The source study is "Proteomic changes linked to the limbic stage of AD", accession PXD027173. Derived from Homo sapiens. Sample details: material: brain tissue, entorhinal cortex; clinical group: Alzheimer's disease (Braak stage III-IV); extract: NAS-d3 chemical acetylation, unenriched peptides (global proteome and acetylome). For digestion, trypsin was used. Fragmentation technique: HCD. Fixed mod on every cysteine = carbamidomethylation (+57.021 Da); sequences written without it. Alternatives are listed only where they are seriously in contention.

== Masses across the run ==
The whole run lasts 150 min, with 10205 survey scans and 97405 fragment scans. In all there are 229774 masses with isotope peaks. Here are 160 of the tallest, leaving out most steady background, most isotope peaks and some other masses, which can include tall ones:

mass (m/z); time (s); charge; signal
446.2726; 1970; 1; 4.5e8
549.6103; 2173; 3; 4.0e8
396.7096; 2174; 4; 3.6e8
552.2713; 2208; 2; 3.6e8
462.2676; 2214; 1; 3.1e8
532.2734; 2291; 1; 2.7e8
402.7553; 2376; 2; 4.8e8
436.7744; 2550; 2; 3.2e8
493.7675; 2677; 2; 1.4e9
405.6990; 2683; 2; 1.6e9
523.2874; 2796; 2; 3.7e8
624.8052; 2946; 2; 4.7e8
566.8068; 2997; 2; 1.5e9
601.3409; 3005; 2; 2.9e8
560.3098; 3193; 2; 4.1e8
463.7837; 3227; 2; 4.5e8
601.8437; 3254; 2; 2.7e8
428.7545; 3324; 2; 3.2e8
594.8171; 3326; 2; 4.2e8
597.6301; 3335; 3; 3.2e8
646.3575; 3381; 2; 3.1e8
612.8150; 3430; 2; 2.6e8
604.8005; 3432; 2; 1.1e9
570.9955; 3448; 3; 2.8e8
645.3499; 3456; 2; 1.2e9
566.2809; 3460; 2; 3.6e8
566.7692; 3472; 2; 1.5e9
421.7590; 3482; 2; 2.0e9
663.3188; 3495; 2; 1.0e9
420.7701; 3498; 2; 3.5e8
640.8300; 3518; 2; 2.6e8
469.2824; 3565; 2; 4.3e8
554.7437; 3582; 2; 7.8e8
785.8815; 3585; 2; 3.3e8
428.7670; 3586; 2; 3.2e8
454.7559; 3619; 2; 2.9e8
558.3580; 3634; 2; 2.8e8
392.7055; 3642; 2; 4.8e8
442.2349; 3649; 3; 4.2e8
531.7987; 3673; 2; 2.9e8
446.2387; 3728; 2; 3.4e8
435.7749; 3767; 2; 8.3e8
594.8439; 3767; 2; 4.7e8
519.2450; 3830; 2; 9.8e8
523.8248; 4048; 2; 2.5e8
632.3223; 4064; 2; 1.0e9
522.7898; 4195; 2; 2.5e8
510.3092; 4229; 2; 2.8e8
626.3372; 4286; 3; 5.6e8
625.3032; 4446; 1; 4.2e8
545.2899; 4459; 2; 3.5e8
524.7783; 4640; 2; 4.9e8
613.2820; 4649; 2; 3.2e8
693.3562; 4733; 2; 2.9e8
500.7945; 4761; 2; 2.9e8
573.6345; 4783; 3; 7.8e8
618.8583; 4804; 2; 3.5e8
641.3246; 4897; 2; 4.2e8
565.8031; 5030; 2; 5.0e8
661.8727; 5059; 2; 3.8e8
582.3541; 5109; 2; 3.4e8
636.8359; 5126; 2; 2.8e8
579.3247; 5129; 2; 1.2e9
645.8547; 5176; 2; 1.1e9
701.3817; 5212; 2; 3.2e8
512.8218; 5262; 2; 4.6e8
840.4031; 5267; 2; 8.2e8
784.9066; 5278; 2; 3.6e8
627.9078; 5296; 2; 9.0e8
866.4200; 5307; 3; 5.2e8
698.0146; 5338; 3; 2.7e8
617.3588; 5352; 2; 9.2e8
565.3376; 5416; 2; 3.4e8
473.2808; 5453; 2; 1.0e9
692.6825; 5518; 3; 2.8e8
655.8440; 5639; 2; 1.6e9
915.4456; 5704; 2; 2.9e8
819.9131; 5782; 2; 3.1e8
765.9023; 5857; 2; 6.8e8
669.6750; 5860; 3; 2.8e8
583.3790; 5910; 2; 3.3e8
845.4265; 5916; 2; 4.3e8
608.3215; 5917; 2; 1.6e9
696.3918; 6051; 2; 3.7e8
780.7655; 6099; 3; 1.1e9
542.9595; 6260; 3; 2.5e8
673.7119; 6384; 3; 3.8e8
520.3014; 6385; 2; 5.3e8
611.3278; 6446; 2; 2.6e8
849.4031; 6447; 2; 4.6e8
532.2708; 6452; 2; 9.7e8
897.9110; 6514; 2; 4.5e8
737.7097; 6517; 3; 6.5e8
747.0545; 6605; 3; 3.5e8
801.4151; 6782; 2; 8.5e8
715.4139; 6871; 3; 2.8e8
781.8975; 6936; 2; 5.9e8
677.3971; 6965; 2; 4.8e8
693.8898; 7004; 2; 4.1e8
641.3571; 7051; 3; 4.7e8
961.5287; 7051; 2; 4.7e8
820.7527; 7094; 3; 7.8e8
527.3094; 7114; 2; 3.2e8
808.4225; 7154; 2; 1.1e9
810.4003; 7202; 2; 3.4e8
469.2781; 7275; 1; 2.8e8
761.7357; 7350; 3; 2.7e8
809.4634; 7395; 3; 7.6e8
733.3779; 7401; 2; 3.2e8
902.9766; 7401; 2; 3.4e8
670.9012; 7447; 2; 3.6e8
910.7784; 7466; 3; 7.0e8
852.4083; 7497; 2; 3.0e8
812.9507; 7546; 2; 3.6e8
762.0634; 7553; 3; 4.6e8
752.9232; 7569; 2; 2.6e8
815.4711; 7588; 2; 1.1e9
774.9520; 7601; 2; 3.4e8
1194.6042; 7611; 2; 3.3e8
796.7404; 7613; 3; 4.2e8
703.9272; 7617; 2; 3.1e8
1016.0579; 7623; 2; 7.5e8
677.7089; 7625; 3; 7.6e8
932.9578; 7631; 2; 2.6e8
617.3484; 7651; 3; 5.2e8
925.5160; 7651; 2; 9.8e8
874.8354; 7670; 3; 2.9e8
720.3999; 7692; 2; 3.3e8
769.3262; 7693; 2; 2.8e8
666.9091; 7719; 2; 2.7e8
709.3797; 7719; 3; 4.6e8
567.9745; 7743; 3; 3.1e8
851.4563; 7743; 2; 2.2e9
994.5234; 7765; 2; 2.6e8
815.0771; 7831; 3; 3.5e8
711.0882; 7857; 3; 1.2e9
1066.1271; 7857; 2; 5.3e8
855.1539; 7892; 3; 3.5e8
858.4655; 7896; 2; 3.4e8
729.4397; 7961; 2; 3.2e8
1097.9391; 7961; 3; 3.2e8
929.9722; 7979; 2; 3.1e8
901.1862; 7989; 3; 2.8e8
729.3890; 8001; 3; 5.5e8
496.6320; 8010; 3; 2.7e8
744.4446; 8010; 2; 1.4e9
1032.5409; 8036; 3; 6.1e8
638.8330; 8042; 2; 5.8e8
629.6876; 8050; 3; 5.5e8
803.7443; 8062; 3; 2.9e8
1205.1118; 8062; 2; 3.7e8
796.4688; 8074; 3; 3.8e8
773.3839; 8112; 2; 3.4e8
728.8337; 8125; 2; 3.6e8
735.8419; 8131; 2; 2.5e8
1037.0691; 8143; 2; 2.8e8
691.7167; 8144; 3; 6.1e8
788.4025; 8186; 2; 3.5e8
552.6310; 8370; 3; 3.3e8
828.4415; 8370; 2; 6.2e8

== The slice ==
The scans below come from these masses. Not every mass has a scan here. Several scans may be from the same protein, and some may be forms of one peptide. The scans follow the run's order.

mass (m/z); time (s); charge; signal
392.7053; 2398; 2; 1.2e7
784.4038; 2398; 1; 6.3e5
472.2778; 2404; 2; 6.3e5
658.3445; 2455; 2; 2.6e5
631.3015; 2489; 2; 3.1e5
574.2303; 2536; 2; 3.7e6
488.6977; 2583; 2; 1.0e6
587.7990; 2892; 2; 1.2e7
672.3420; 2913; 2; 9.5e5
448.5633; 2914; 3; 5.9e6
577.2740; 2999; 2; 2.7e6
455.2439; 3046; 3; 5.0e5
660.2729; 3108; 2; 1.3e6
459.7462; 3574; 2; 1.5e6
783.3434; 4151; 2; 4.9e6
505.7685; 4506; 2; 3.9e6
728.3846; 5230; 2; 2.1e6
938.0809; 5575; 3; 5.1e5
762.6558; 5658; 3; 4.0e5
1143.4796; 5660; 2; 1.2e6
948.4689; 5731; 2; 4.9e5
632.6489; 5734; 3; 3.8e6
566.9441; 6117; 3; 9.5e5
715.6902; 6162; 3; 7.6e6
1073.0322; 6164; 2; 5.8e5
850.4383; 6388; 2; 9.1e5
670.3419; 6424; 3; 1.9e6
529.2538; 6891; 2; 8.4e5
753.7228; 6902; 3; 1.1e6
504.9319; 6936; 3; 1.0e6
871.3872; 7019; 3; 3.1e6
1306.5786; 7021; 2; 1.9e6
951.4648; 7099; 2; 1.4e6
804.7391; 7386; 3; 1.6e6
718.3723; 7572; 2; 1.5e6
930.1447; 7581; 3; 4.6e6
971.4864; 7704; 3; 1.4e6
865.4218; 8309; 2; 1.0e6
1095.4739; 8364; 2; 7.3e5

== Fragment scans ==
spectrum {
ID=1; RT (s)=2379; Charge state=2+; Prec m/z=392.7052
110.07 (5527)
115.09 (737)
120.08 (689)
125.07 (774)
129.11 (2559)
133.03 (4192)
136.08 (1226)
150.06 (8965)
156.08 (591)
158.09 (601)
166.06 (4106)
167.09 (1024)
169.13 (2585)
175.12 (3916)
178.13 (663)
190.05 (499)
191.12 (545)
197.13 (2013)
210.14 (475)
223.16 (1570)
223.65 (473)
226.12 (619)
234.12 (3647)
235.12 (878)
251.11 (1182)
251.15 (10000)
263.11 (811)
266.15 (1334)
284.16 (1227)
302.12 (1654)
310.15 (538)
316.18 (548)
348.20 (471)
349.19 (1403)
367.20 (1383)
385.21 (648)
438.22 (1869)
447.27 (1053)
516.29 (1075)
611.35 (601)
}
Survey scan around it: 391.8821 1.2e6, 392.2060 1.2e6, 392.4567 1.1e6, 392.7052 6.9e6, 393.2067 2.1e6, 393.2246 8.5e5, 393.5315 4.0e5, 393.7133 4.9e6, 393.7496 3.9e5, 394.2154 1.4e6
Fragment matches: 110.07 (imm. H), 150.06 (y1), 223.16 (a2), 251.11 (y2), 251.15 (b2), 266.15 (int(PVS-18)), 284.16 (int(PVS)), 348.20 (b3), 385.21 (int(PVST)), 447.27 (b4), 516.29 (b5-18)
Interpretation: IHPVSTM
Posterior probability: 0.95

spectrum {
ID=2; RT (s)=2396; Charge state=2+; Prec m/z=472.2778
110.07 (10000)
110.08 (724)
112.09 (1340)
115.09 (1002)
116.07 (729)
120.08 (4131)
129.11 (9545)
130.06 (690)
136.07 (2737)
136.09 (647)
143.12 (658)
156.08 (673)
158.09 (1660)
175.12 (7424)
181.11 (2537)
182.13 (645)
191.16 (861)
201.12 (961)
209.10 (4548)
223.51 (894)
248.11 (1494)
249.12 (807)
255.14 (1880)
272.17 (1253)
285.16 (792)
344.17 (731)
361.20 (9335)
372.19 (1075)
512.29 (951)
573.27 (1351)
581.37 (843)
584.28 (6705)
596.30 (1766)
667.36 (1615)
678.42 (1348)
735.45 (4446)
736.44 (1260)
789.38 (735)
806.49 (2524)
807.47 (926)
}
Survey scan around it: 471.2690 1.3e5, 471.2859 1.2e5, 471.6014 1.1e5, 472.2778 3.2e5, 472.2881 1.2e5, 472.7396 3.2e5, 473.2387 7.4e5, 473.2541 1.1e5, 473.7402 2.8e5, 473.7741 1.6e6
Fragment matches: 110.07 (imm. H), 112.09 (imm. R-17), 158.09 (y1-17), 175.12 (y1), 181.11 (a2), 209.10 (b2), 248.11 (b3-18), 255.14 (y2-17), 272.17 (y2), 581.37 (y5), 678.42 (y6), 735.45 (y7), 806.49 (y8)
Interpretation: HAGPPVLPR
Posterior probability: 0.99

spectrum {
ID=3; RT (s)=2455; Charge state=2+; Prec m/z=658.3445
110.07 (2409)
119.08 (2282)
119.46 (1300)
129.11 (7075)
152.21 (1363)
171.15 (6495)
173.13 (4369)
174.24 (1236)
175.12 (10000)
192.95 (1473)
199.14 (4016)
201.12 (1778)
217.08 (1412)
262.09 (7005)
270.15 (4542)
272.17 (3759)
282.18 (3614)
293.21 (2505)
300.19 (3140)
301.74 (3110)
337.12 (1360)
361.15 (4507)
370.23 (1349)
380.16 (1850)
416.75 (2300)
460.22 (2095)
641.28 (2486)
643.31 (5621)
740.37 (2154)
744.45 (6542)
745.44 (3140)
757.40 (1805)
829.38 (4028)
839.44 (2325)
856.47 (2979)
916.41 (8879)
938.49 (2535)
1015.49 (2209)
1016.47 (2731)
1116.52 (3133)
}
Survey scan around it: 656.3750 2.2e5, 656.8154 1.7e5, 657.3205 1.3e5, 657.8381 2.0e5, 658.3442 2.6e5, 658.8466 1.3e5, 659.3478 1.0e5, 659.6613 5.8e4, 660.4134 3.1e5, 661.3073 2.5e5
Fragment matches: 175.12 (y1), 262.09 (b2), 272.17 (y2), 361.15 (b3), 460.22 (b4), 740.37 (y6-17), 757.40 (y6), 839.44 (y7-17), 856.47 (y7), 938.49 (y8-17)
Interpretation: TCVVVAEERPR
Posterior probability: 0.90
Likely co-fragmented peptide: VVTVSGEPEQNR, 2+, precursor 657.84. Ions: 199.14 (b2), 300.19 (b3), 643.31 (y5), 829.38 (y7), 916.41 (y8)

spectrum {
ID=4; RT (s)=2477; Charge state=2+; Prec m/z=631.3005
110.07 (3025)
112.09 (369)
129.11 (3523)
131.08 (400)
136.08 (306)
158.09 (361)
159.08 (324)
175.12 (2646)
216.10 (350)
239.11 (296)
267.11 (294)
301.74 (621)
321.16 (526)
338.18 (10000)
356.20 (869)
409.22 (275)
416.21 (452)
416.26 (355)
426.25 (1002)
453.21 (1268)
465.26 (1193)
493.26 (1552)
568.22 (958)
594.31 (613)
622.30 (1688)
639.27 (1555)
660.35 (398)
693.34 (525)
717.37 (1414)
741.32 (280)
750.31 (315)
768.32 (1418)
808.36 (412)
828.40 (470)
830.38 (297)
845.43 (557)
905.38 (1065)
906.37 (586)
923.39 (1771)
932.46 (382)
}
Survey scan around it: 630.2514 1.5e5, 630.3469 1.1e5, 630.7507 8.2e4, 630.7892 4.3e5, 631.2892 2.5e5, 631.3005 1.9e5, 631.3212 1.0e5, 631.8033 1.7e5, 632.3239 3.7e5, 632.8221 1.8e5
Fragment matches: 112.09 (imm. R-17), 131.08 (a2), 158.09 (y1-17), 159.08 (b2), 175.12 (y1), 216.10 (b3), 409.22 (y4-17), 426.25 (y4), 622.30 (precursor-18^2), 660.35 (y6), 717.37 (y7), 828.40 (y8-17), 845.43 (y8), 932.46 (y9)
Interpretation: TGGGGSQGSFPGPR
Posterior probability: 0.99

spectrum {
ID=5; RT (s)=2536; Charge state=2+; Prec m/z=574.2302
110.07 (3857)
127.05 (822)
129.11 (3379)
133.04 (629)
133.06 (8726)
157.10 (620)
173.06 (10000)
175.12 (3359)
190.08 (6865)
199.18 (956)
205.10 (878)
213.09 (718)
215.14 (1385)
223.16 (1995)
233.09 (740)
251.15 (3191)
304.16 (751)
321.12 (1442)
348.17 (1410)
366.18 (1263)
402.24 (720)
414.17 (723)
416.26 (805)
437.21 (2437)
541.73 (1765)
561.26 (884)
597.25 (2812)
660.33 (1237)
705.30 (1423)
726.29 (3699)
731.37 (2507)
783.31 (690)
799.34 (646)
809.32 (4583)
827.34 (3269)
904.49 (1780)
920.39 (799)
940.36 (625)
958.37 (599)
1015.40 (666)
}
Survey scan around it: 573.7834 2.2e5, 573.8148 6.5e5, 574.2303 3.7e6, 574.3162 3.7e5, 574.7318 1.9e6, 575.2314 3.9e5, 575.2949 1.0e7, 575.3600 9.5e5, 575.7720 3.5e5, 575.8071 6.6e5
Fragment matches: 110.07 (imm. H), 133.04 (imm. C(cam)), 133.06 (y1), 173.06 (y2-17), 190.08 (y2), 205.10 (int(TM-28)), 223.16 (a2), 233.09 (int(TM)), 251.15 (b2), 321.12 (y3), 348.17 (b3-18), 366.18 (b3), 414.17 (b7^2), 437.21 (b4), 597.25 (b5), 726.29 (b6), 799.34 (a7), 809.32 (b7-18), 827.34 (b7), 940.36 (b8-18), 958.37 (b8), 1015.40 (b9)
Interpretation: HLDACETMGN
Posterior probability: 0.99

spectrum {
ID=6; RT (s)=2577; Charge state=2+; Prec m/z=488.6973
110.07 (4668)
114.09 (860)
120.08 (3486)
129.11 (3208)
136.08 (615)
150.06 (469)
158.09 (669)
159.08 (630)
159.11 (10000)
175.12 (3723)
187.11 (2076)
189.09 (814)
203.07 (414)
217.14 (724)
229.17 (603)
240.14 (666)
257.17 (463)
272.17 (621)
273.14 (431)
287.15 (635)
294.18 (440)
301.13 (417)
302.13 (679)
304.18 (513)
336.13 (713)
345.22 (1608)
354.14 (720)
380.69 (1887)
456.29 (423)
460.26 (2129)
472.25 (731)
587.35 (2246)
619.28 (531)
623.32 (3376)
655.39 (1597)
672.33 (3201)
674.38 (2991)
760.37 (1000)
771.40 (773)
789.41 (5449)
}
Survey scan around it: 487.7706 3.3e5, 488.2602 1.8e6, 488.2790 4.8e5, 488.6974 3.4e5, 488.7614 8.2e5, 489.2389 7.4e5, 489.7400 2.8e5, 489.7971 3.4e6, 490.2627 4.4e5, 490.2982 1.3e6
Fragment matches: 110.07 (imm. H), 150.06 (y1)
Interpretation: HLDACETM
Posterior probability: 0.25

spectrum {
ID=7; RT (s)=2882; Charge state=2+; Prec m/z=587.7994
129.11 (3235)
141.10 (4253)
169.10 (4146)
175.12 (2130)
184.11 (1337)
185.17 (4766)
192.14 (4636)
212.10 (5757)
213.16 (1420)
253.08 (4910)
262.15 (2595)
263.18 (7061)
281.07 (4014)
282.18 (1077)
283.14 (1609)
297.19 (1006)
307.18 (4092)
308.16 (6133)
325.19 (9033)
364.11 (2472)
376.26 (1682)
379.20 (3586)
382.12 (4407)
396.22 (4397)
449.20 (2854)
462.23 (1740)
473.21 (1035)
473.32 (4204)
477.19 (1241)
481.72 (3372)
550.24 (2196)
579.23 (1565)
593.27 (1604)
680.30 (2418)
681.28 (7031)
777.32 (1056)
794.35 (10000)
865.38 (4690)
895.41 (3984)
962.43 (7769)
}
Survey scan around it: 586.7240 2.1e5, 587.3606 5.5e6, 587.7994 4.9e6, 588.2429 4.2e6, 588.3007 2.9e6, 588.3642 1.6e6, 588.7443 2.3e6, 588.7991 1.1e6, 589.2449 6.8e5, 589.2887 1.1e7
Fragment matches: 175.12 (y1), 185.17 (a2), 213.16 (b2), 262.15 (y2), 282.18 (int(LPA)), 283.14 (int(PAN)), 396.22 (int(LPAN)), 462.23 (y4), 473.21 (y9-17^2), 481.72 (y9^2), 593.27 (y5), 680.30 (y6), 777.32 (y7-17), 794.35 (y7), 865.38 (y8), 962.43 (y9)
Interpretation: VLPANSMAESR
Posterior probability: 0.99

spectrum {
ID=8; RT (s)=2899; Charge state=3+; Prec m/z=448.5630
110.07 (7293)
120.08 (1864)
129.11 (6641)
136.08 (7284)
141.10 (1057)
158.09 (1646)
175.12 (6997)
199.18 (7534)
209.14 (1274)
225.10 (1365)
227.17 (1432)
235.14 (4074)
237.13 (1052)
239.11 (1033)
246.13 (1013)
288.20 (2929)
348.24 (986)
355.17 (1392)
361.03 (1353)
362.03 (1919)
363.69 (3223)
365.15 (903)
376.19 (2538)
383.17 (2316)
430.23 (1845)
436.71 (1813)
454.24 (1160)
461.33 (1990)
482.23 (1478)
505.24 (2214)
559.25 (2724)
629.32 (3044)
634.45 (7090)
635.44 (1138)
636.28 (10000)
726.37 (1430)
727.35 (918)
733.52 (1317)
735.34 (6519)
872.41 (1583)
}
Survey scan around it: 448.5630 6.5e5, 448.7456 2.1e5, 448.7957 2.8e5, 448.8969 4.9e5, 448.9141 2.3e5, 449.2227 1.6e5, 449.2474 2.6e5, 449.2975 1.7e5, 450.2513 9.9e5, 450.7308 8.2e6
Fragment matches: 110.07 (imm. H), 158.09 (y1-17), 175.12 (y1), 199.18 (a2), 209.14 (int(HV-28)), 227.17 (b2), 237.13 (int(HV)), 239.11 (int(TH)), 376.19 (y4), 383.17 (int(SGTH)), 436.71 (y8^2), 505.24 (y5), 559.25 (y11^2), 636.28 (y6), 735.34 (y7), 872.41 (y8)
Interpretation: LLSGTHVMEGSGR
Posterior probability: 0.99

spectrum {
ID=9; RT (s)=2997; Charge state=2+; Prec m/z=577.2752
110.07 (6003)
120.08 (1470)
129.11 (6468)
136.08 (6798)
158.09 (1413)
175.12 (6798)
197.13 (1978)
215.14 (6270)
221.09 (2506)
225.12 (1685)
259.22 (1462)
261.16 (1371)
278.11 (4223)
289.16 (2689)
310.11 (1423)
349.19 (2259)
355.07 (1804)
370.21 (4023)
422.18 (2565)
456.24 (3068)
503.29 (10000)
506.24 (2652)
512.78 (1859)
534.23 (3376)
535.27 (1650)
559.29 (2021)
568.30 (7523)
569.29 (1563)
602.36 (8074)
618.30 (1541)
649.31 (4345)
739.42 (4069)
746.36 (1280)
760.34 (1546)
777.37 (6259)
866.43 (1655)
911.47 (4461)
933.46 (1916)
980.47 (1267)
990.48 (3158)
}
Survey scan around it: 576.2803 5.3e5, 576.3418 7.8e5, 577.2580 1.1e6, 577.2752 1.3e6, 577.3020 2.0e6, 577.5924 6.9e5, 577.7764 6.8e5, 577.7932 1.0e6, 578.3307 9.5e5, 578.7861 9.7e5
Fragment matches: 136.08 (imm. Y), 158.09 (y1-17), 175.12 (y1), 221.09 (b2), 278.11 (b3), 422.18 (y3), 535.27 (y4), 649.31 (y5), 760.34 (y6-17), 777.37 (y6), 933.46 (y8), 990.48 (y9)
Interpretation: YGGVQNLCSR
Posterior probability: 0.99

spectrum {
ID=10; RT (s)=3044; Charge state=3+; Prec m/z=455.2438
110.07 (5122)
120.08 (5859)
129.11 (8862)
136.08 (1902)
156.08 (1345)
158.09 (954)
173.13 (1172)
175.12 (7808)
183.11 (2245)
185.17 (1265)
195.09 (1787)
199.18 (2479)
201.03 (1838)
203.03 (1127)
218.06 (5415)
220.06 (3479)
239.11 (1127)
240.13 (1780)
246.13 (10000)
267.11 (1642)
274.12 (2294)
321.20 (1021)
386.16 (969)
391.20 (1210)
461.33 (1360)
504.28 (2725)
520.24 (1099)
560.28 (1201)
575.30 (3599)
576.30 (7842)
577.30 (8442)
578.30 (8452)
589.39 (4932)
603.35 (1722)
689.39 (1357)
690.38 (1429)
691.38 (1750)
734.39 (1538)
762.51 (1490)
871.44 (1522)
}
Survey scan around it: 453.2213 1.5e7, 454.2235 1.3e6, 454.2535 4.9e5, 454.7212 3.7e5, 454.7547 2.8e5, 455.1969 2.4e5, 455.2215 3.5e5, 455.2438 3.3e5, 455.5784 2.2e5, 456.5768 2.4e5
Fragment matches: 110.07 (imm. H), 158.09 (y1-17), 175.12 (y1), 199.18 (a2), 391.20 (y3), 504.28 (y4), 560.28 (y9-18^2), 603.35 (y5), 734.39 (y6), 871.44 (y7)
Interpretation: LIHEHMVITDR
Posterior probability: 0.99

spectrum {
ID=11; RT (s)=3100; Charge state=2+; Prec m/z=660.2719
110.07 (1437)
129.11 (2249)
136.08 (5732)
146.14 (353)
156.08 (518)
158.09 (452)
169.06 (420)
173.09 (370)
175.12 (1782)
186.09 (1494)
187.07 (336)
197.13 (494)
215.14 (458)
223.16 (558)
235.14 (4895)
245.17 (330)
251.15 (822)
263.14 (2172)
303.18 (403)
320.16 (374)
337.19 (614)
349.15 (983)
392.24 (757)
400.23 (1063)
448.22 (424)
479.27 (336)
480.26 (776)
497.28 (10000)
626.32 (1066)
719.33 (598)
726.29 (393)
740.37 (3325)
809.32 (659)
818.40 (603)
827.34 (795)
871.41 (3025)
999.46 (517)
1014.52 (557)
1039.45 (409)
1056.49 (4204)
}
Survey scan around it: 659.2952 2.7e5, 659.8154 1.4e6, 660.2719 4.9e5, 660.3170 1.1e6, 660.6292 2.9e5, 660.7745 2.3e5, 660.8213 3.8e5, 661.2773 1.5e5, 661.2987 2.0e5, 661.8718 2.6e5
Against scan 5, this peptide measures about 172.08 Da heavier. Recurring here: scan 5's b2, b6 and b7.
Fragment matches: 110.07 (imm. H), 173.09 (y2-18), 223.16 (a2), 251.15 (b2), 726.29 (b6), 809.32 (b7-18), 827.34 (b7)
Interpretation: HLDACETMGNAT
Posterior probability: 0.70

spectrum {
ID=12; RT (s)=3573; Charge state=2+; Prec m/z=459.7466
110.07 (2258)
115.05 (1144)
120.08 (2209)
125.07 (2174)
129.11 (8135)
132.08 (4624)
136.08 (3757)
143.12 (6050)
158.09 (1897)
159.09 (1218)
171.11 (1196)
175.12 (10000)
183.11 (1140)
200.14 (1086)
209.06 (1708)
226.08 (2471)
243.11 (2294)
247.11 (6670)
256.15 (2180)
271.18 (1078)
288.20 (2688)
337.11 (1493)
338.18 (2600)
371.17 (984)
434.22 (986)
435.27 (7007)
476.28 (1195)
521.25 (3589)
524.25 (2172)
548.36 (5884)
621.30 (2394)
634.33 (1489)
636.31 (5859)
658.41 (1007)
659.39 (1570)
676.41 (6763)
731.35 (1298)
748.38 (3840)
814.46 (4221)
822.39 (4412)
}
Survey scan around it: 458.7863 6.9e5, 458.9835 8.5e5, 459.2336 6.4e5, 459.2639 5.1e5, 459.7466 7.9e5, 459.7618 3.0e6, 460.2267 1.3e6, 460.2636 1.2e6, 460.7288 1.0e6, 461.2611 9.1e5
Fragment matches: 143.12 (a2), 158.09 (y1-17), 171.11 (b2), 175.12 (y1), 434.22 (y3), 521.25 (y4), 634.33 (y5), 731.35 (y6-17), 748.38 (y6)
Interpretation: GINLSCVR
Posterior probability: 0.99
Likely co-fragmented peptide: NQQIFLR, 2+, precursor 459.76. Ions: 243.11 (b2), 288.20 (y2), 371.17 (b3), 435.27 (y3), 548.36 (y4), 676.41 (y5)

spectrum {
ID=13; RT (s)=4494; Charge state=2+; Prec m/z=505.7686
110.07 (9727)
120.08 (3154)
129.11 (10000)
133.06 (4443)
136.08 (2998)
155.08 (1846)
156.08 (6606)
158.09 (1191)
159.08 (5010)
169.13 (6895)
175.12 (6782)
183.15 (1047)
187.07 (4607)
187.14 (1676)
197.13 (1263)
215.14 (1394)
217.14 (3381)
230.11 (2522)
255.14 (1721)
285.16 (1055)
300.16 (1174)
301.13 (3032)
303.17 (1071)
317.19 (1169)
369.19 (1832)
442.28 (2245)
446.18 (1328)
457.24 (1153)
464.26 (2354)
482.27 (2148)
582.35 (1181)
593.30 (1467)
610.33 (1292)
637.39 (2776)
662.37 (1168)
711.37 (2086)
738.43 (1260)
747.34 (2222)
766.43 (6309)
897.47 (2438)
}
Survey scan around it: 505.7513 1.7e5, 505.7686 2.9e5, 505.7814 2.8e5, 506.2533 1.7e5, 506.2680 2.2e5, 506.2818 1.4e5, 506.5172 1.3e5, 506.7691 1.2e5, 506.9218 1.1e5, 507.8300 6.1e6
Fragment matches: 110.07 (imm. H), 156.08 (y1), 159.08 (a2), 187.07 (b2), 255.14 (y2), 300.16 (b3), 369.19 (y3), 457.24 (int(TQIN)), 464.26 (y4-18), 482.27 (y4), 593.30 (y5-17), 610.33 (y5), 711.37 (y6)
Interpretation: DALTQINVH
Posterior probability: 0.99

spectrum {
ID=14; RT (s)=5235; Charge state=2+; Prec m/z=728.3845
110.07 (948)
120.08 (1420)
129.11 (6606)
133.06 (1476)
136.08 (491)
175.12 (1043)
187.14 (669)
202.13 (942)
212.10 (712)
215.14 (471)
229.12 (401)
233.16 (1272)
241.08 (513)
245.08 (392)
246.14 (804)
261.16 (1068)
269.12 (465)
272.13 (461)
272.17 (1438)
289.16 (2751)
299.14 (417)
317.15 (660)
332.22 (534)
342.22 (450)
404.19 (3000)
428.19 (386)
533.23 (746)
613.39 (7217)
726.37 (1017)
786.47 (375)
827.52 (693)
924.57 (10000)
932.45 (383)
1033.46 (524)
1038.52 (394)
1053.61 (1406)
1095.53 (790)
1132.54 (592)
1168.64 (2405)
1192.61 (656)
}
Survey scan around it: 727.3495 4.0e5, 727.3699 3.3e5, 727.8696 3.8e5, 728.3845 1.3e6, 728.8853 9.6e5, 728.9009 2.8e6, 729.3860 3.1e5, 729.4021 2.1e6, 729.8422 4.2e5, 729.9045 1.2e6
Fragment matches: 110.07 (imm. H), 120.08 (imm. F), 133.06 (y1), 229.12 (y2-17), 233.16 (a2), 246.14 (y2), 261.16 (b2), 1038.52 (b9), 1192.61 (b11-18)
Interpretation: FLITHNPTNATLN
Posterior probability: 0.75

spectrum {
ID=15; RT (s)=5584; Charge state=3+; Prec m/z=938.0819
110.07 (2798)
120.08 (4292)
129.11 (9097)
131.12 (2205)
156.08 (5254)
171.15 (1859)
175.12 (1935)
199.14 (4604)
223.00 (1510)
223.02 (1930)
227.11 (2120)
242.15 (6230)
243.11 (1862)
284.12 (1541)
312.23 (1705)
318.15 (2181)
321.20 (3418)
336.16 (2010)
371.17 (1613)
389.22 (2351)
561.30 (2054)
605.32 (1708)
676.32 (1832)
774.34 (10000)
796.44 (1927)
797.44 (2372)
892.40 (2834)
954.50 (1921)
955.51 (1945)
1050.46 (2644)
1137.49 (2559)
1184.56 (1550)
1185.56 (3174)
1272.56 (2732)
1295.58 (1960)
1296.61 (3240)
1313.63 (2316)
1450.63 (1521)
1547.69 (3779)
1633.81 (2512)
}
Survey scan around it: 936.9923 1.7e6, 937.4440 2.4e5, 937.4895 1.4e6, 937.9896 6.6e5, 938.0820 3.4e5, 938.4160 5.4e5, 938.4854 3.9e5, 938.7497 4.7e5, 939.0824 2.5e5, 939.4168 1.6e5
Fragment matches: 120.08 (imm. F), 175.12 (y1), 284.12 (int(PAD)), 318.15 (b3-18), 336.16 (b3), 561.30 (y5), 676.32 (y6), 774.34 (y15^2), 892.40 (y8), 1050.46 (y10), 1137.49 (y11), 1450.63 (y14), 1547.69 (y15)
Interpretation: STFVQSPADACTPPDTSSASEDEGSLR
Posterior probability: 0.90

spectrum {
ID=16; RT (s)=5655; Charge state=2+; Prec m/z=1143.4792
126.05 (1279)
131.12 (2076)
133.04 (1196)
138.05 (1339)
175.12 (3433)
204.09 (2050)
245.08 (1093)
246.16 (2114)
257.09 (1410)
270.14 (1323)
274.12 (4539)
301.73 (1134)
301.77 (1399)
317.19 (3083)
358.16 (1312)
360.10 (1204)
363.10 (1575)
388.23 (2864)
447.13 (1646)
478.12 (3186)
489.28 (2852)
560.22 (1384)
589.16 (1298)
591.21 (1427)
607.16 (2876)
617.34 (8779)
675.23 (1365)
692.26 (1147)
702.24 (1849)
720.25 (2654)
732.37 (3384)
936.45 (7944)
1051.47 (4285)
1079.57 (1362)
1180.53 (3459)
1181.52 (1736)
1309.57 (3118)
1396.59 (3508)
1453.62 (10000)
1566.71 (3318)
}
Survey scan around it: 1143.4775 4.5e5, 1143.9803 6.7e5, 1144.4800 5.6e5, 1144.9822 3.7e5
Fragment matches: 133.04 (imm. C(cam)), 175.12 (y1), 245.08 (int(DE)), 246.16 (y2), 274.12 (b2), 317.19 (y3), 358.16 (int(DEL)), 363.10 (int(CSD)), 388.23 (y4), 447.13 (int(SDDE)), 478.12 (int(CSDD)), 489.28 (y5), 591.21 (b5), 617.34 (y7), 692.26 (a6), 702.24 (b6-18), 720.25 (b6), 732.37 (y8), 936.45 (y10), 1051.47 (y11), 1180.53 (y12), 1309.57 (y13), 1396.59 (y14), 1453.62 (y15), 1566.71 (y16)
Interpretation: ICSDDELGSEEDGFDGATAAAR
Posterior probability: 0.99

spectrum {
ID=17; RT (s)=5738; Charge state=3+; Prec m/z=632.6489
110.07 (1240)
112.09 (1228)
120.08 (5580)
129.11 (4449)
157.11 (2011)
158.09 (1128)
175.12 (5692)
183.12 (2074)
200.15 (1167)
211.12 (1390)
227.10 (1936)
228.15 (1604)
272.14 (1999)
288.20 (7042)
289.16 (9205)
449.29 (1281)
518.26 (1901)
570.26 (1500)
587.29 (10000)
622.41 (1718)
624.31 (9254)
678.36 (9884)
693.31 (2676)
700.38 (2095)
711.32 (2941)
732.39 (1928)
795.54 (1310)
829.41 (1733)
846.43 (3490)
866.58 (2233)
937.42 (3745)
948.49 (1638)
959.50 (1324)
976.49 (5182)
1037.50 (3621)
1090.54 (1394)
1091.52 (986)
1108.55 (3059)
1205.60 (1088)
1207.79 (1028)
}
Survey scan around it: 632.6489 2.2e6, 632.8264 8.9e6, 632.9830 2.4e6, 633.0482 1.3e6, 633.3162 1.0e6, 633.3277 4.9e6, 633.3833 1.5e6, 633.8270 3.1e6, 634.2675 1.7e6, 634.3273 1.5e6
Fragment matches: 110.07 (imm. H), 112.09 (imm. R-17), 157.11 (y1-18), 158.09 (y1-17), 175.12 (y1), 288.20 (y2), 518.26 (y4), 693.31 (b7-18), 711.32 (b7), 732.39 (y6), 829.41 (y7-17), 846.43 (y7), 937.42 (b9)
Interpretation: CVHGGLSPEINTLDDIR
Posterior probability: 0.90

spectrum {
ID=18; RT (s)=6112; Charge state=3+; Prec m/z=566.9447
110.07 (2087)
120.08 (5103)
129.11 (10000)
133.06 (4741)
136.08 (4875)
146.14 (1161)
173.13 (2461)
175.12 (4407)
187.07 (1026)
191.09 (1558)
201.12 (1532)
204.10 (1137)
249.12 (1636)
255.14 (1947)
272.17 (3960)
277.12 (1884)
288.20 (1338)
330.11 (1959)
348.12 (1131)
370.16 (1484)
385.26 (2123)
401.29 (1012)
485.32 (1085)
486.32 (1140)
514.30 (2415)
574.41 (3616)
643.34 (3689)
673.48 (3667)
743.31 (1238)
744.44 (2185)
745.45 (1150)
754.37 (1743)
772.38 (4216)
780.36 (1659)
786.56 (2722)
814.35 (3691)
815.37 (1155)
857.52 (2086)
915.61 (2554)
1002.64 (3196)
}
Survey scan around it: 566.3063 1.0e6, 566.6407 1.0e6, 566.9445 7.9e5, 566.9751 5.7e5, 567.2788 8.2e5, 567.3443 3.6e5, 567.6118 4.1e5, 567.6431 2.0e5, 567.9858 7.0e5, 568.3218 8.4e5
Fragment matches: 110.07 (imm. H), 120.08 (imm. F), 175.12 (y1), 255.14 (y2-17), 272.17 (y2), 370.16 (b3), 385.26 (y3), 514.30 (y4), 643.34 (y5), 743.31 (b6), 754.37 (y6-18), 772.38 (y6), 814.35 (b7)
Interpretation: MTHPEFAIEEELPR
Posterior probability: 0.99

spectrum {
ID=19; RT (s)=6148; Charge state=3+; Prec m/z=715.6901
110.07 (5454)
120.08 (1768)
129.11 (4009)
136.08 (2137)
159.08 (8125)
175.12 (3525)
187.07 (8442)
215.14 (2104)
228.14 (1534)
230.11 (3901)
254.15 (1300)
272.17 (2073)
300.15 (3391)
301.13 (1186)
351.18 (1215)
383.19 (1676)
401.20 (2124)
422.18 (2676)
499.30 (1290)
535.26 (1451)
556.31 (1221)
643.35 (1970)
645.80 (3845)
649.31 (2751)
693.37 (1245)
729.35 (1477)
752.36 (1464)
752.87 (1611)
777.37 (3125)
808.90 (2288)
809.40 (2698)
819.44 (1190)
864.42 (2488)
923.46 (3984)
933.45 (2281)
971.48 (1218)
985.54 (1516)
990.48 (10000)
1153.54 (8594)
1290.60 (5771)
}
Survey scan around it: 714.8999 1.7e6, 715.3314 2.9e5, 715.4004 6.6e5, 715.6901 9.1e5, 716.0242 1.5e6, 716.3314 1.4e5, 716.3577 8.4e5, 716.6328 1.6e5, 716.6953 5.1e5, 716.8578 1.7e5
Against scan 9, the neutral mass is about 991.51 Da heavier. The peaks in common include that scan's y1, y3, y4, y5, y6, y8 and y9.
Fragment matches: 110.07 (imm. H), 136.08 (imm. Y), 159.08 (a2), 175.12 (y1), 187.07 (b2), 215.14 (int(LT)), 228.14 (int(IN)), 230.11 (int(TQ)), 300.15 (b3), 301.13 (int(HY)), 351.18 (int(NVH)), 383.19 (b4-18), 401.20 (b4), 422.18 (y3), 535.26 (y4), 645.80 (y11^2), 649.31 (y5), 752.36 (y13^2), 752.87 (y13^2 isotope), 777.37 (y6), 808.90 (y14^2), 809.40 (y14^2 isotope), 864.42 (y15-17^2), 923.46 (y16^2), 933.45 (y8), 971.48 (y17-17^2), 990.48 (y9), 1153.54 (y10), 1290.60 (y11)
Interpretation: DALTQINVHYGGVQNLCSR
Posterior probability: 0.99

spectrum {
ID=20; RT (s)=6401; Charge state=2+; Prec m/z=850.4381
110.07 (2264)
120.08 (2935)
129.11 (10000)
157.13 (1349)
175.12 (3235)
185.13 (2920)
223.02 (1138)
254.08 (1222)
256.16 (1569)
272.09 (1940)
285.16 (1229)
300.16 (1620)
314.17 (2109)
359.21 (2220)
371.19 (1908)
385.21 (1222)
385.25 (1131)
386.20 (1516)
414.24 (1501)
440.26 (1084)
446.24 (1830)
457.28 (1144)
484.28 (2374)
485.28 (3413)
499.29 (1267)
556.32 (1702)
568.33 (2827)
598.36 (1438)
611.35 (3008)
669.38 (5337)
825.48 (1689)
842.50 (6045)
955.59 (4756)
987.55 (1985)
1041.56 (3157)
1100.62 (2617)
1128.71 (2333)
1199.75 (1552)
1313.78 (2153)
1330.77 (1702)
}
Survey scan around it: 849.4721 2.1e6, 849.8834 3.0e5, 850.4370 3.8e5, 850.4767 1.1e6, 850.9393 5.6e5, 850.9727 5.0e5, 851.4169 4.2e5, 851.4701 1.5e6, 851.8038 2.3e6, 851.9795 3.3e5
Fragment matches: 175.12 (y1), 385.25 (y3), 611.35 (y5), 825.48 (y7), 1041.56 (y9)
Interpretation: ICTANVTDTIPEPLR
Posterior probability: 0.70

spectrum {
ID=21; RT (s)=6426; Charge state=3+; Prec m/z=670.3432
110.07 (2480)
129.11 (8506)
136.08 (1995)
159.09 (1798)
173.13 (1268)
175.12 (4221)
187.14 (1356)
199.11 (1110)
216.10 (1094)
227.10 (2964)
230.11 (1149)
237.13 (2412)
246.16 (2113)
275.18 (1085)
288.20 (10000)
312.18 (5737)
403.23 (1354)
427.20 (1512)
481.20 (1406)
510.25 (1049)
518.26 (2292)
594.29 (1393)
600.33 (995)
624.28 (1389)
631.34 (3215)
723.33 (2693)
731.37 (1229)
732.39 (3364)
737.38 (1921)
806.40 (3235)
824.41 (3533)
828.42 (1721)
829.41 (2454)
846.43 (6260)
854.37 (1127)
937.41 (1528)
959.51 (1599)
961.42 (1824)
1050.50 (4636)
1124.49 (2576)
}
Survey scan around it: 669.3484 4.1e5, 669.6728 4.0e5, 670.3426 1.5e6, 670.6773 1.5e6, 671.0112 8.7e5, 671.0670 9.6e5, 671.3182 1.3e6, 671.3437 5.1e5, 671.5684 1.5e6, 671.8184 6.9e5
Relative to scan 17, this peptide measures about 113.08 Da heavier. The peaks in common include scan 17's y1, y2, y4, y6 and y7. Moved by the same mass: scan 17's b7 to 824.41 (b8 here), b9 to 1050.50 (b10 here).
Fragment matches: 110.07 (imm. H), 175.12 (y1), 199.11 (int(PE-28)), 216.10 (int(NT)), 227.10 (int(PE)), 237.13 (int(VH)), 288.20 (y2), 403.23 (y3), 510.25 (b4), 518.26 (y4), 631.34 (y5), 732.39 (y6), 737.38 (b7), 806.40 (b8-18), 824.41 (b8), 828.42 (y7-18), 829.41 (y7-17), 846.43 (y7), 959.51 (y8), 1050.50 (b10)
Interpretation: LCVHGGLSPEINTLDDIR
Posterior probability: 0.99

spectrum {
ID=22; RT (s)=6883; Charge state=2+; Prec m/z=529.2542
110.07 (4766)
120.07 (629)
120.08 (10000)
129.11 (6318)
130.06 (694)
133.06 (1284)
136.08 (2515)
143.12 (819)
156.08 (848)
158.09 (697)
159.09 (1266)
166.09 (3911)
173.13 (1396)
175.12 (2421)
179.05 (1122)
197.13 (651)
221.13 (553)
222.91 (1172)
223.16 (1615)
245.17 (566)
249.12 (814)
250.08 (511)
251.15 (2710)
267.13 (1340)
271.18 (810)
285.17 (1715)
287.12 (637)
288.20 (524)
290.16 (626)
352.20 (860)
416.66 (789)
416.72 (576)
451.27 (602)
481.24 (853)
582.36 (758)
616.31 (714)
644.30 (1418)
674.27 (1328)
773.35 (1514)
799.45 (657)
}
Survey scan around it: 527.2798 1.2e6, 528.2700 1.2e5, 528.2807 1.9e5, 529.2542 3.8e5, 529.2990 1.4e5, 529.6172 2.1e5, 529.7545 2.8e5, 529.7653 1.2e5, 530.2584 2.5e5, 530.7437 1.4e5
Fragment matches: 110.07 (imm. H), 120.08 (imm. F), 136.08 (imm. Y), 166.09 (y1), 223.16 (a2), 249.12 (y2-18), 251.15 (b2), 267.13 (y2), 352.20 (b3), 481.24 (b4), 616.31 (a5), 644.30 (b5)
Interpretation: HLTEYFTF
Posterior probability: 0.99

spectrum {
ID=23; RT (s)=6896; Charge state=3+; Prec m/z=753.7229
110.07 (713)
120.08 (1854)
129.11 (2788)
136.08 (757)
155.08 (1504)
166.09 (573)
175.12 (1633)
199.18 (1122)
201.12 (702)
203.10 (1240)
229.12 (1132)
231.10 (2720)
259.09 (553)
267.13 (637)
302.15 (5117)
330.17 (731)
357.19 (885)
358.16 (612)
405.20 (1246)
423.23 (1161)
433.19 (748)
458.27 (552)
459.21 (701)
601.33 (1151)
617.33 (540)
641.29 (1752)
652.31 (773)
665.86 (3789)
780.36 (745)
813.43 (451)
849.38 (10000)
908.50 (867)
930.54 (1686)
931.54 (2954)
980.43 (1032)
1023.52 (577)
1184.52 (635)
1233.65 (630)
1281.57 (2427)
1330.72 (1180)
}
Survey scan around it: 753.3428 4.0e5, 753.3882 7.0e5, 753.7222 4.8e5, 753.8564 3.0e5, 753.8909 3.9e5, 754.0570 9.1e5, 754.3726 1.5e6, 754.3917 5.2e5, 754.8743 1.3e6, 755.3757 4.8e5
Fragment matches: 110.07 (imm. H), 175.12 (y1), 203.10 (a2), 231.10 (b2), 330.17 (b3), 358.16 (int(EVE)), 459.21 (b4), 601.33 (y5), 617.33 (y11^2), 665.86 (y12^2), 908.50 (y8), 1023.52 (y9), 1233.65 (y11), 1330.72 (y12)
Interpretation: TEVEVEELPPIDHGIPITDR
Posterior probability: 0.90

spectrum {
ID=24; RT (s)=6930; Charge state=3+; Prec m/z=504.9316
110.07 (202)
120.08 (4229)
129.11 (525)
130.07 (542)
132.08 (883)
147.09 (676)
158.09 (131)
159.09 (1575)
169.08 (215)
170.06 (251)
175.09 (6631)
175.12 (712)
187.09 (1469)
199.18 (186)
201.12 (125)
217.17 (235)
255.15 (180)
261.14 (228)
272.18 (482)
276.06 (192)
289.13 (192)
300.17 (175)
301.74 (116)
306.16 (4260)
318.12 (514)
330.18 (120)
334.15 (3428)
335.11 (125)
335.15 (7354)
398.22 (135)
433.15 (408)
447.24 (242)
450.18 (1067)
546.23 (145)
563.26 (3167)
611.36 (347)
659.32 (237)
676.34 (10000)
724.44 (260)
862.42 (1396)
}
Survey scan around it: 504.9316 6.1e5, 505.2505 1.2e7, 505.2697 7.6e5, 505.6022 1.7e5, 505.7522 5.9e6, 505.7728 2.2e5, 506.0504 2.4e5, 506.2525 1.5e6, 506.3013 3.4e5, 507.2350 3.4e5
Fragment matches: 110.07 (imm. H), 158.09 (y1-17), 159.09 (imm. W), 175.12 (y1), 201.12 (a2), 546.23 (b5), 611.36 (y5), 724.44 (y6)
Interpretation: LDETSGWLSVLHR
Posterior probability: 0.45
Likely co-fragmented peptide: FWLIDCR, 2+, precursor 505.25. Ions: 334.15 (b2), 335.15 (y2), 447.24 (b3), 450.18 (y3), 563.26 (y4), 676.34 (y5), 862.42 (y6)

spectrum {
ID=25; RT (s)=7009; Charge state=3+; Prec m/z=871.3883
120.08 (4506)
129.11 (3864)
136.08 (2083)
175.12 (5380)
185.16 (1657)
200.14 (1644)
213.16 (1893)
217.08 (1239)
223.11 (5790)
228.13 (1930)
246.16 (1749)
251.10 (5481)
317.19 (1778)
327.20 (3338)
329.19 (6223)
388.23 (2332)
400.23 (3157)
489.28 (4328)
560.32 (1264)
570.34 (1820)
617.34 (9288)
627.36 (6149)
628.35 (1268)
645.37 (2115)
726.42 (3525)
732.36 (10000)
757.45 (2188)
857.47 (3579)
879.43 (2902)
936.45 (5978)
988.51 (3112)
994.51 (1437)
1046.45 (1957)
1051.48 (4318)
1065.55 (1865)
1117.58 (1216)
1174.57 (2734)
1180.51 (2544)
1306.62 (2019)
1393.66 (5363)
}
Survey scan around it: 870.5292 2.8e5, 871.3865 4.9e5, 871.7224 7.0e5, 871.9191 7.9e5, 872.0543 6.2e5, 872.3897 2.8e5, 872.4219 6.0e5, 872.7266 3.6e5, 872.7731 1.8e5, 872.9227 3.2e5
Against scan 16, the neutral mass is about 326.20 Da heavier. The peaks in common include scan 16's y3, y4, y5, y7, y8, y10, y11 and y12. Moved by the same mass: that scan's b6 to 1046.45 (b9 here).
Fragment matches: 120.08 (imm. F), 175.12 (y1), 185.16 (a2), 200.14 (int(LN-28)), 213.16 (b2), 217.08 (int(SE)), 228.13 (int(LN)), 246.16 (y2), 317.19 (y3), 327.20 (b3), 388.23 (y4), 489.28 (y5), 560.32 (y6), 617.34 (y7), 732.36 (y8), 879.43 (y9), 936.45 (y10), 1046.45 (b9), 1051.48 (y11), 1180.51 (y12)
Interpretation: VLNICSDDELGSEEDGFDGATAAAR
Posterior probability: 0.99

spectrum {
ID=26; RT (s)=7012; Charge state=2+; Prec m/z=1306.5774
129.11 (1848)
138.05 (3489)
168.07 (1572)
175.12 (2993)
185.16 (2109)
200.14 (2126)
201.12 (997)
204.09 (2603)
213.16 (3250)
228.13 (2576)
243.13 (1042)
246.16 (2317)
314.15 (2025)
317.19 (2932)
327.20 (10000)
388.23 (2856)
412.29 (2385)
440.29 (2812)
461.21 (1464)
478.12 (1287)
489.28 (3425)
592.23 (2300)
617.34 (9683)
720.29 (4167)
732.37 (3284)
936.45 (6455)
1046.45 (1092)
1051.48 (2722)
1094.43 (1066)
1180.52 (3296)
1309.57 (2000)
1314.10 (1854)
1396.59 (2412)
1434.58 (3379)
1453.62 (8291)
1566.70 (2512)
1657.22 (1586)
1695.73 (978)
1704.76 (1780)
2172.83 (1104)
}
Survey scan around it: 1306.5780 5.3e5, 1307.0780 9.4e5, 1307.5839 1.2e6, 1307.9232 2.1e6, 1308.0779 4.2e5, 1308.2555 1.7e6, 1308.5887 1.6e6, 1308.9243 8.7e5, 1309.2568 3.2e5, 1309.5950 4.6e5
The same neutral mass as scan 25, in a different charge state and at about the same time. The peaks in common include scan 25's y3, y4, y5, y7, y8, y10, y11 and y12.
Fragment matches: 175.12 (y1), 185.16 (a2), 200.14 (int(LN-28)), 213.16 (b2), 228.13 (int(LN)), 243.13 (int(EL)), 246.16 (y2), 317.19 (y3), 327.20 (b3), 388.23 (y4), 412.29 (a4), 440.29 (b4), 478.12 (int(CSDD)), 489.28 (y5), 617.34 (y7), 732.37 (y8), 936.45 (y10), 1046.45 (b9), 1051.48 (y11), 1180.52 (y12), 1309.57 (y13), 1396.59 (y14), 1453.62 (y15), 1566.70 (y16), 1695.73 (y17)
Interpretation: VLNICSDDELGSEEDGFDGATAAAR
Posterior probability: 0.99

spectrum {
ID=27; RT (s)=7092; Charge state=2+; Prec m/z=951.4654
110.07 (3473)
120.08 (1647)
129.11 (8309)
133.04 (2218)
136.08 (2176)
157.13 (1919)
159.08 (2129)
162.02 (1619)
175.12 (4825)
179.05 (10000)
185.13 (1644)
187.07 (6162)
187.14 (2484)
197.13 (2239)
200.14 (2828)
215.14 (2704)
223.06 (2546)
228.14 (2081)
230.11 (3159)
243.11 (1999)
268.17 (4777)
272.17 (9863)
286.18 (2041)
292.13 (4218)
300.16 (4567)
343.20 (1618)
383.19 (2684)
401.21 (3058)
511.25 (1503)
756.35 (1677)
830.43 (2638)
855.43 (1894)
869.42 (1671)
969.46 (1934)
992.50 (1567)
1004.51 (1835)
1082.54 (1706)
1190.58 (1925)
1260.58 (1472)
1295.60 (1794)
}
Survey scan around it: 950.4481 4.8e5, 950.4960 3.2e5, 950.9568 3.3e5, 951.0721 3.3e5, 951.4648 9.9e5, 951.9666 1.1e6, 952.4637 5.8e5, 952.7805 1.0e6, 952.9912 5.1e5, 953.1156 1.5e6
Against scan 19, the neutral mass is about 243.13 Da lighter. The peaks in common include that scan's b2, b3 and b4. Shifted by that mass: that scan's y3 to 179.05 (y1 here), y4 to 292.13 (y2 here).
Fragment matches: 110.07 (imm. H), 133.04 (imm. C(cam)), 136.08 (imm. Y), 159.08 (a2), 179.05 (y1), 187.07 (b2), 268.17 (int(ALT-18)), 286.18 (int(ALT)), 292.13 (y2), 300.16 (b3), 343.20 (int(LTQ)), 383.19 (b4-18), 401.21 (b4), 511.25 (b5-18), 1260.58 (y11)
Interpretation: DALTQINVHYGGVQNLC
Posterior probability: 0.90

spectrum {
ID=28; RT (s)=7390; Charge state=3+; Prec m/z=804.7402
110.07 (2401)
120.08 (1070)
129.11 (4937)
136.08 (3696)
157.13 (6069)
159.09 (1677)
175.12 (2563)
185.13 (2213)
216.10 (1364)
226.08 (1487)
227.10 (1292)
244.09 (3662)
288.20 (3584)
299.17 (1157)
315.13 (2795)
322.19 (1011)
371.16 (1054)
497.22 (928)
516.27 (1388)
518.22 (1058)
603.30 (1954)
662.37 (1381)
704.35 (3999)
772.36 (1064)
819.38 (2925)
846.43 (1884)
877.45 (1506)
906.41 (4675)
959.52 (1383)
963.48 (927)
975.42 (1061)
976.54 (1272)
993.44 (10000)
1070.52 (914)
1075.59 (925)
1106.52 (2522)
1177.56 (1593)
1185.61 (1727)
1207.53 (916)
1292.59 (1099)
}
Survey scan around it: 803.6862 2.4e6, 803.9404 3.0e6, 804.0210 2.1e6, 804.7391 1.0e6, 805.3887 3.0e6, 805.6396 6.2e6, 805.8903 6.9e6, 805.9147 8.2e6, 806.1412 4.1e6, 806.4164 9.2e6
Relative to scan 21, this peptide measures about 403.19 Da heavier. Shared peaks include that scan's y1, y2, y7 and y8.
Fragment matches: 110.07 (imm. H), 120.08 (imm. F), 175.12 (y1), 288.20 (y2), 846.43 (y7), 959.52 (y8), 1185.61 (y10)
Interpretation: QQFLCVHGGLSPEINTLDDIR
Posterior probability: 0.80

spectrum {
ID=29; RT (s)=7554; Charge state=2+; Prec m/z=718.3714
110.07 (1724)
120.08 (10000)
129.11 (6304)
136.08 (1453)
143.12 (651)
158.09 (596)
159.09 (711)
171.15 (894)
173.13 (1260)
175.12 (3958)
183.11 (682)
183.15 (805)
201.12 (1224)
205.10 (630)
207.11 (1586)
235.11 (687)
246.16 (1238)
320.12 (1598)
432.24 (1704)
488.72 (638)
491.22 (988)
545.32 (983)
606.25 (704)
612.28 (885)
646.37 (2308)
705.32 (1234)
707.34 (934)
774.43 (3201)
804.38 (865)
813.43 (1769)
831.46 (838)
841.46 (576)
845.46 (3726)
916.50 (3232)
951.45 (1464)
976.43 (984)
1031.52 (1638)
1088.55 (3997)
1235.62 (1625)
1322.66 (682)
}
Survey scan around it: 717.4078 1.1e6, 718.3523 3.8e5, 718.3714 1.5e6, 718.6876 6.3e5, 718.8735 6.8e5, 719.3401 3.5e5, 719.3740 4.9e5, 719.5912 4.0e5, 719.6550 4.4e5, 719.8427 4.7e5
Fragment matches: 120.08 (imm. F), 158.09 (y1-17), 159.09 (imm. W), 173.13 (a2), 175.12 (y1), 183.11 (b2-18), 201.12 (b2), 205.10 (int(FG)), 207.11 (int(SF-28)), 235.11 (int(SF)), 246.16 (y2), 320.12 (int(FGD)), 432.24 (y3), 545.32 (y4), 646.37 (y5), 774.43 (y6), 845.46 (y7), 916.50 (y8), 1031.52 (y9), 1088.55 (y10), 1235.62 (y11), 1322.66 (y12)
Interpretation: LSFGDAAQTLWAR
Posterior probability: 0.99

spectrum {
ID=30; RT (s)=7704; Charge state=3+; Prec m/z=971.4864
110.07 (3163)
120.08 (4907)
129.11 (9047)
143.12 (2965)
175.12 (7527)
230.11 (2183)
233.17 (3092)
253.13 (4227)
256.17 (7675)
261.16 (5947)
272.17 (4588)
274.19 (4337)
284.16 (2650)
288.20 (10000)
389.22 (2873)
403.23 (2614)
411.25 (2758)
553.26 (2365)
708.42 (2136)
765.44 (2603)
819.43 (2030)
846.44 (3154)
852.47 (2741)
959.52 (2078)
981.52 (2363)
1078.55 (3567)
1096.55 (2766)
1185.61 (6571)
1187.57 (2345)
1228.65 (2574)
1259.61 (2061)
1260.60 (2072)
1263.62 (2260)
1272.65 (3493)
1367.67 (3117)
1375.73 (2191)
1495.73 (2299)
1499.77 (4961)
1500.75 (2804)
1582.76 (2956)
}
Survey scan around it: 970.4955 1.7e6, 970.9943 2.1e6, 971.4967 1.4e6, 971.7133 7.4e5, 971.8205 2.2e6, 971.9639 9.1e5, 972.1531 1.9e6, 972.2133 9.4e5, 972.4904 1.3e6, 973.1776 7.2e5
Relative to scan 21, the neutral mass is about 903.43 Da heavier. Shared peaks include scan 21's y1, y2, y3, y7 and y8.
Fragment matches: 110.07 (imm. H), 120.08 (imm. F), 175.12 (y1), 233.17 (int(FL-28)), 256.17 (b3), 261.16 (int(FL)), 288.20 (y2), 389.22 (int(QFL)), 403.23 (y3), 846.44 (y7), 959.52 (y8), 1078.55 (y19^2), 1185.61 (y10), 1263.62 (y22^2), 1272.65 (y11), 1499.77 (y14)
Interpretation: AALMNQQFLCVHGGLSPEINTLDDIR
Posterior probability: 0.90

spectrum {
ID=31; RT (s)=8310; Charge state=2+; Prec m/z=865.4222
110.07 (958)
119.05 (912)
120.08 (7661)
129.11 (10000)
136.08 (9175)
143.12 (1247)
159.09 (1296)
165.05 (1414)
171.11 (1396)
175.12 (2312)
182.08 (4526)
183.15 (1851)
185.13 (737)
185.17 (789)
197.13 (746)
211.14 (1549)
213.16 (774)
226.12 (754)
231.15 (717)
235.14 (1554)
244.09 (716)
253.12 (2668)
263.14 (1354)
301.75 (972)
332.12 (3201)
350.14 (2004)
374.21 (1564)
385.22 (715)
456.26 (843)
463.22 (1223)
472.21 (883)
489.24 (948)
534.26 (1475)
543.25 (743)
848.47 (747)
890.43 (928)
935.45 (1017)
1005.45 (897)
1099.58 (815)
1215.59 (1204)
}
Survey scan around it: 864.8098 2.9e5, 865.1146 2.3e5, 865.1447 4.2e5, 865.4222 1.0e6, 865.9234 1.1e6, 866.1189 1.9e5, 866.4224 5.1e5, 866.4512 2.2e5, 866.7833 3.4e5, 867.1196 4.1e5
Fragment matches: 120.08 (imm. F), 136.08 (imm. Y), 143.12 (int(VA-28)), 171.11 (int(VA)), 182.08 (y1), 183.15 (int(PI-28)), 185.13 (int(LA)), 211.14 (int(PI)), 235.14 (int(YV-28)), 244.09 (int(DQ)), 253.12 (y2), 263.14 (int(YV)), 332.12 (b3-18), 350.14 (b3), 374.21 (int(PIY)), 463.22 (b4), 489.24 (int(DPIY)), 534.26 (b5), 890.43 (b8), 1005.45 (b9), 1215.59 (b11)
Interpretation: DSFLADQLDPIYVAY
Posterior probability: 0.99

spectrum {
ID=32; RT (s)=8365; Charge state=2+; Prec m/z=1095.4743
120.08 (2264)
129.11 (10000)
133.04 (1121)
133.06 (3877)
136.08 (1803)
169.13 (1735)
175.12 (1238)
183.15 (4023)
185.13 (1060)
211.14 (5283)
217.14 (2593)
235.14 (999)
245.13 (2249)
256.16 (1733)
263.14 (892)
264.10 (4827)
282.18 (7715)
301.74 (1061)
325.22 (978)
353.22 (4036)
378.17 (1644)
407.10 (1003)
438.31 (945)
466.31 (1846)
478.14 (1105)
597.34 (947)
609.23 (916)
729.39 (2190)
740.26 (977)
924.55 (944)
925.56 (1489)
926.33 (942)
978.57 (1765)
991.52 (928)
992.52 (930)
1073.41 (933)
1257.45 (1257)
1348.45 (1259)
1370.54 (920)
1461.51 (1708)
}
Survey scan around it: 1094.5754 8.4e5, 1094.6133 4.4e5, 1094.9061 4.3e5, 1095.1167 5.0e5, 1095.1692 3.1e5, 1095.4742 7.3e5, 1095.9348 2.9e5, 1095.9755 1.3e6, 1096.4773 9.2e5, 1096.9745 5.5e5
Fragment matches: 120.08 (imm. F), 133.04 (imm. C(cam)), 133.06 (y1), 136.08 (imm. Y), 235.14 (a2), 245.13 (b2-18), 256.16 (int(LAA)), 263.14 (b2), 264.10 (y2), 282.18 (int(PLA)), 353.22 (int(PLAA)), 378.17 (b3), 407.10 (int(CMD)), 478.14 (int(DACM)), 597.34 (int(PLAALM)), 609.23 (b5), 729.39 (y7), 926.33 (b8), 1073.41 (b9), 1348.45 (b11)
Interpretation: VYDACMDAFDCLPLAALMN
Posterior probability: 0.99

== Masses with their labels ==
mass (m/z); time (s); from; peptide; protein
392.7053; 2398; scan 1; IHPVSTM; LDHB
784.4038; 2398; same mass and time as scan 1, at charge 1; IHPVSTM; LDHB
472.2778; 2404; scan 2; HAGPPVLPR; HECW2
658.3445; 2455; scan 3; TCVVVAEERPR; DIP2B (or a close relative)
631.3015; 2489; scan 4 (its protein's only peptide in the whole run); TGGGGSQGSFPGPR; LZTS3 (rests on one peptide)
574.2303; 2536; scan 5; HLDACETMGN; ATP2B4 (or a close relative)
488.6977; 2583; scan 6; HLDACETM (only a guess); ATP2B4 (or a close relative), if the peptide is right
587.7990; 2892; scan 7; VLPANSMAESR; ATP2B4
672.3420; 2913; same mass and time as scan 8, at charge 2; LLSGTHVMEGSGR; ATP2B4 (or a close relative)
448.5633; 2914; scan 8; LLSGTHVMEGSGR; ATP2B4 (or a close relative)
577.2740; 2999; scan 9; YGGVQNLCSR; ATP2B4
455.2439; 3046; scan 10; LIHEHMVITDR; ITM2B
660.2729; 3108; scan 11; HLDACETMGNAT (uncertain); ATP2B4 (or a close relative), if the peptide is right
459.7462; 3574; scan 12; GINLSCVR; DIP2B
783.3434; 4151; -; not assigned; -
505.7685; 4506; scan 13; DALTQINVH; ATP2B4
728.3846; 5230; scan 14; FLITHNPTNATLN (uncertain); PTP4A2 (or a close relative), if the peptide is right
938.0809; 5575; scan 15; STFVQSPADACTPPDTSSASEDEGSLR; DIP2B
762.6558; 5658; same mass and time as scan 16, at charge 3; ICSDDELGSEEDGFDGATAAAR; PPP3CA
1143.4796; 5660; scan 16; ICSDDELGSEEDGFDGATAAAR; PPP3CA
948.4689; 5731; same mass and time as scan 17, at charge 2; CVHGGLSPEINTLDDIR; PPP3CA
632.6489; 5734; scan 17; CVHGGLSPEINTLDDIR; PPP3CA
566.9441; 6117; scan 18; MTHPEFAIEEELPR; ATP2B4
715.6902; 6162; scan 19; DALTQINVHYGGVQNLCSR; ATP2B4
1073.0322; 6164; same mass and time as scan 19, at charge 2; DALTQINVHYGGVQNLCSR; ATP2B4
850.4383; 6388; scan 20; ICTANVTDTIPEPLR (uncertain); LONP1, if the peptide is right
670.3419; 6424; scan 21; LCVHGGLSPEINTLDDIR; PPP3CA
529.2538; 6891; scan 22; HLTEYFTF; PPP3CA (or a close relative)
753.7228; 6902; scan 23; TEVEVEELPPIDHGIPITDR; IMPACT
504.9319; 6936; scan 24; LDETSGWLSVLHR (only a guess); PCDH7, if the peptide is right
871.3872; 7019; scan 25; VLNICSDDELGSEEDGFDGATAAAR; PPP3CA
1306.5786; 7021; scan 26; VLNICSDDELGSEEDGFDGATAAAR; PPP3CA
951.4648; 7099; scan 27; DALTQINVHYGGVQNLC; ATP2B4
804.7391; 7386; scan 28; QQFLCVHGGLSPEINTLDDIR (uncertain); PPP3CA, if the peptide is right
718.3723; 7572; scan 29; LSFGDAAQTLWAR; DIP2B
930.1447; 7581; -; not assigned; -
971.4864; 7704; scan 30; AALMNQQFLCVHGGLSPEINTLDDIR; PPP3CA
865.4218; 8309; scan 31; DSFLADQLDPIYVAY; DIP2B
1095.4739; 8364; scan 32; VYDACMDAFDCLPLAALMN; PPP3CA

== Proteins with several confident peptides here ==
- Scans 3, 12, 15, 29 and 31: 5 peptides of Disco-interacting protein 2 homolog B (DIP2B, Q9P265). These scans cover residues 129-155, 1273-1291, 1422-1434 and 1560-1574 of its 1576 residues. 1 of the peptides could also come from a close relative.
- Scans 5, 7, 8, 9, 13, 18, 19 and 27: 8 peptides of Plasma membrane calcium-transporting ATPase 4 (ATP2B4, P23634). These scans cover residues 8-18, 39-57, 256-268, 449-458 and 1167-1180 of its 1241 residues. 2 of the peptides could also come from a close relative. Scans 6 and 11 may belong here too.
- Scans 16, 17, 21, 22, 25, 26, 30 and 32: 7 peptides of Protein phosphatase 3 catalytic subunit alpha (PPP3CA, Q08209). These scans cover residues 155-162, 174-213 and 368-392 of its 521 residues. 1 of the peptides could also come from a close relative. Scan 28 may belong here too.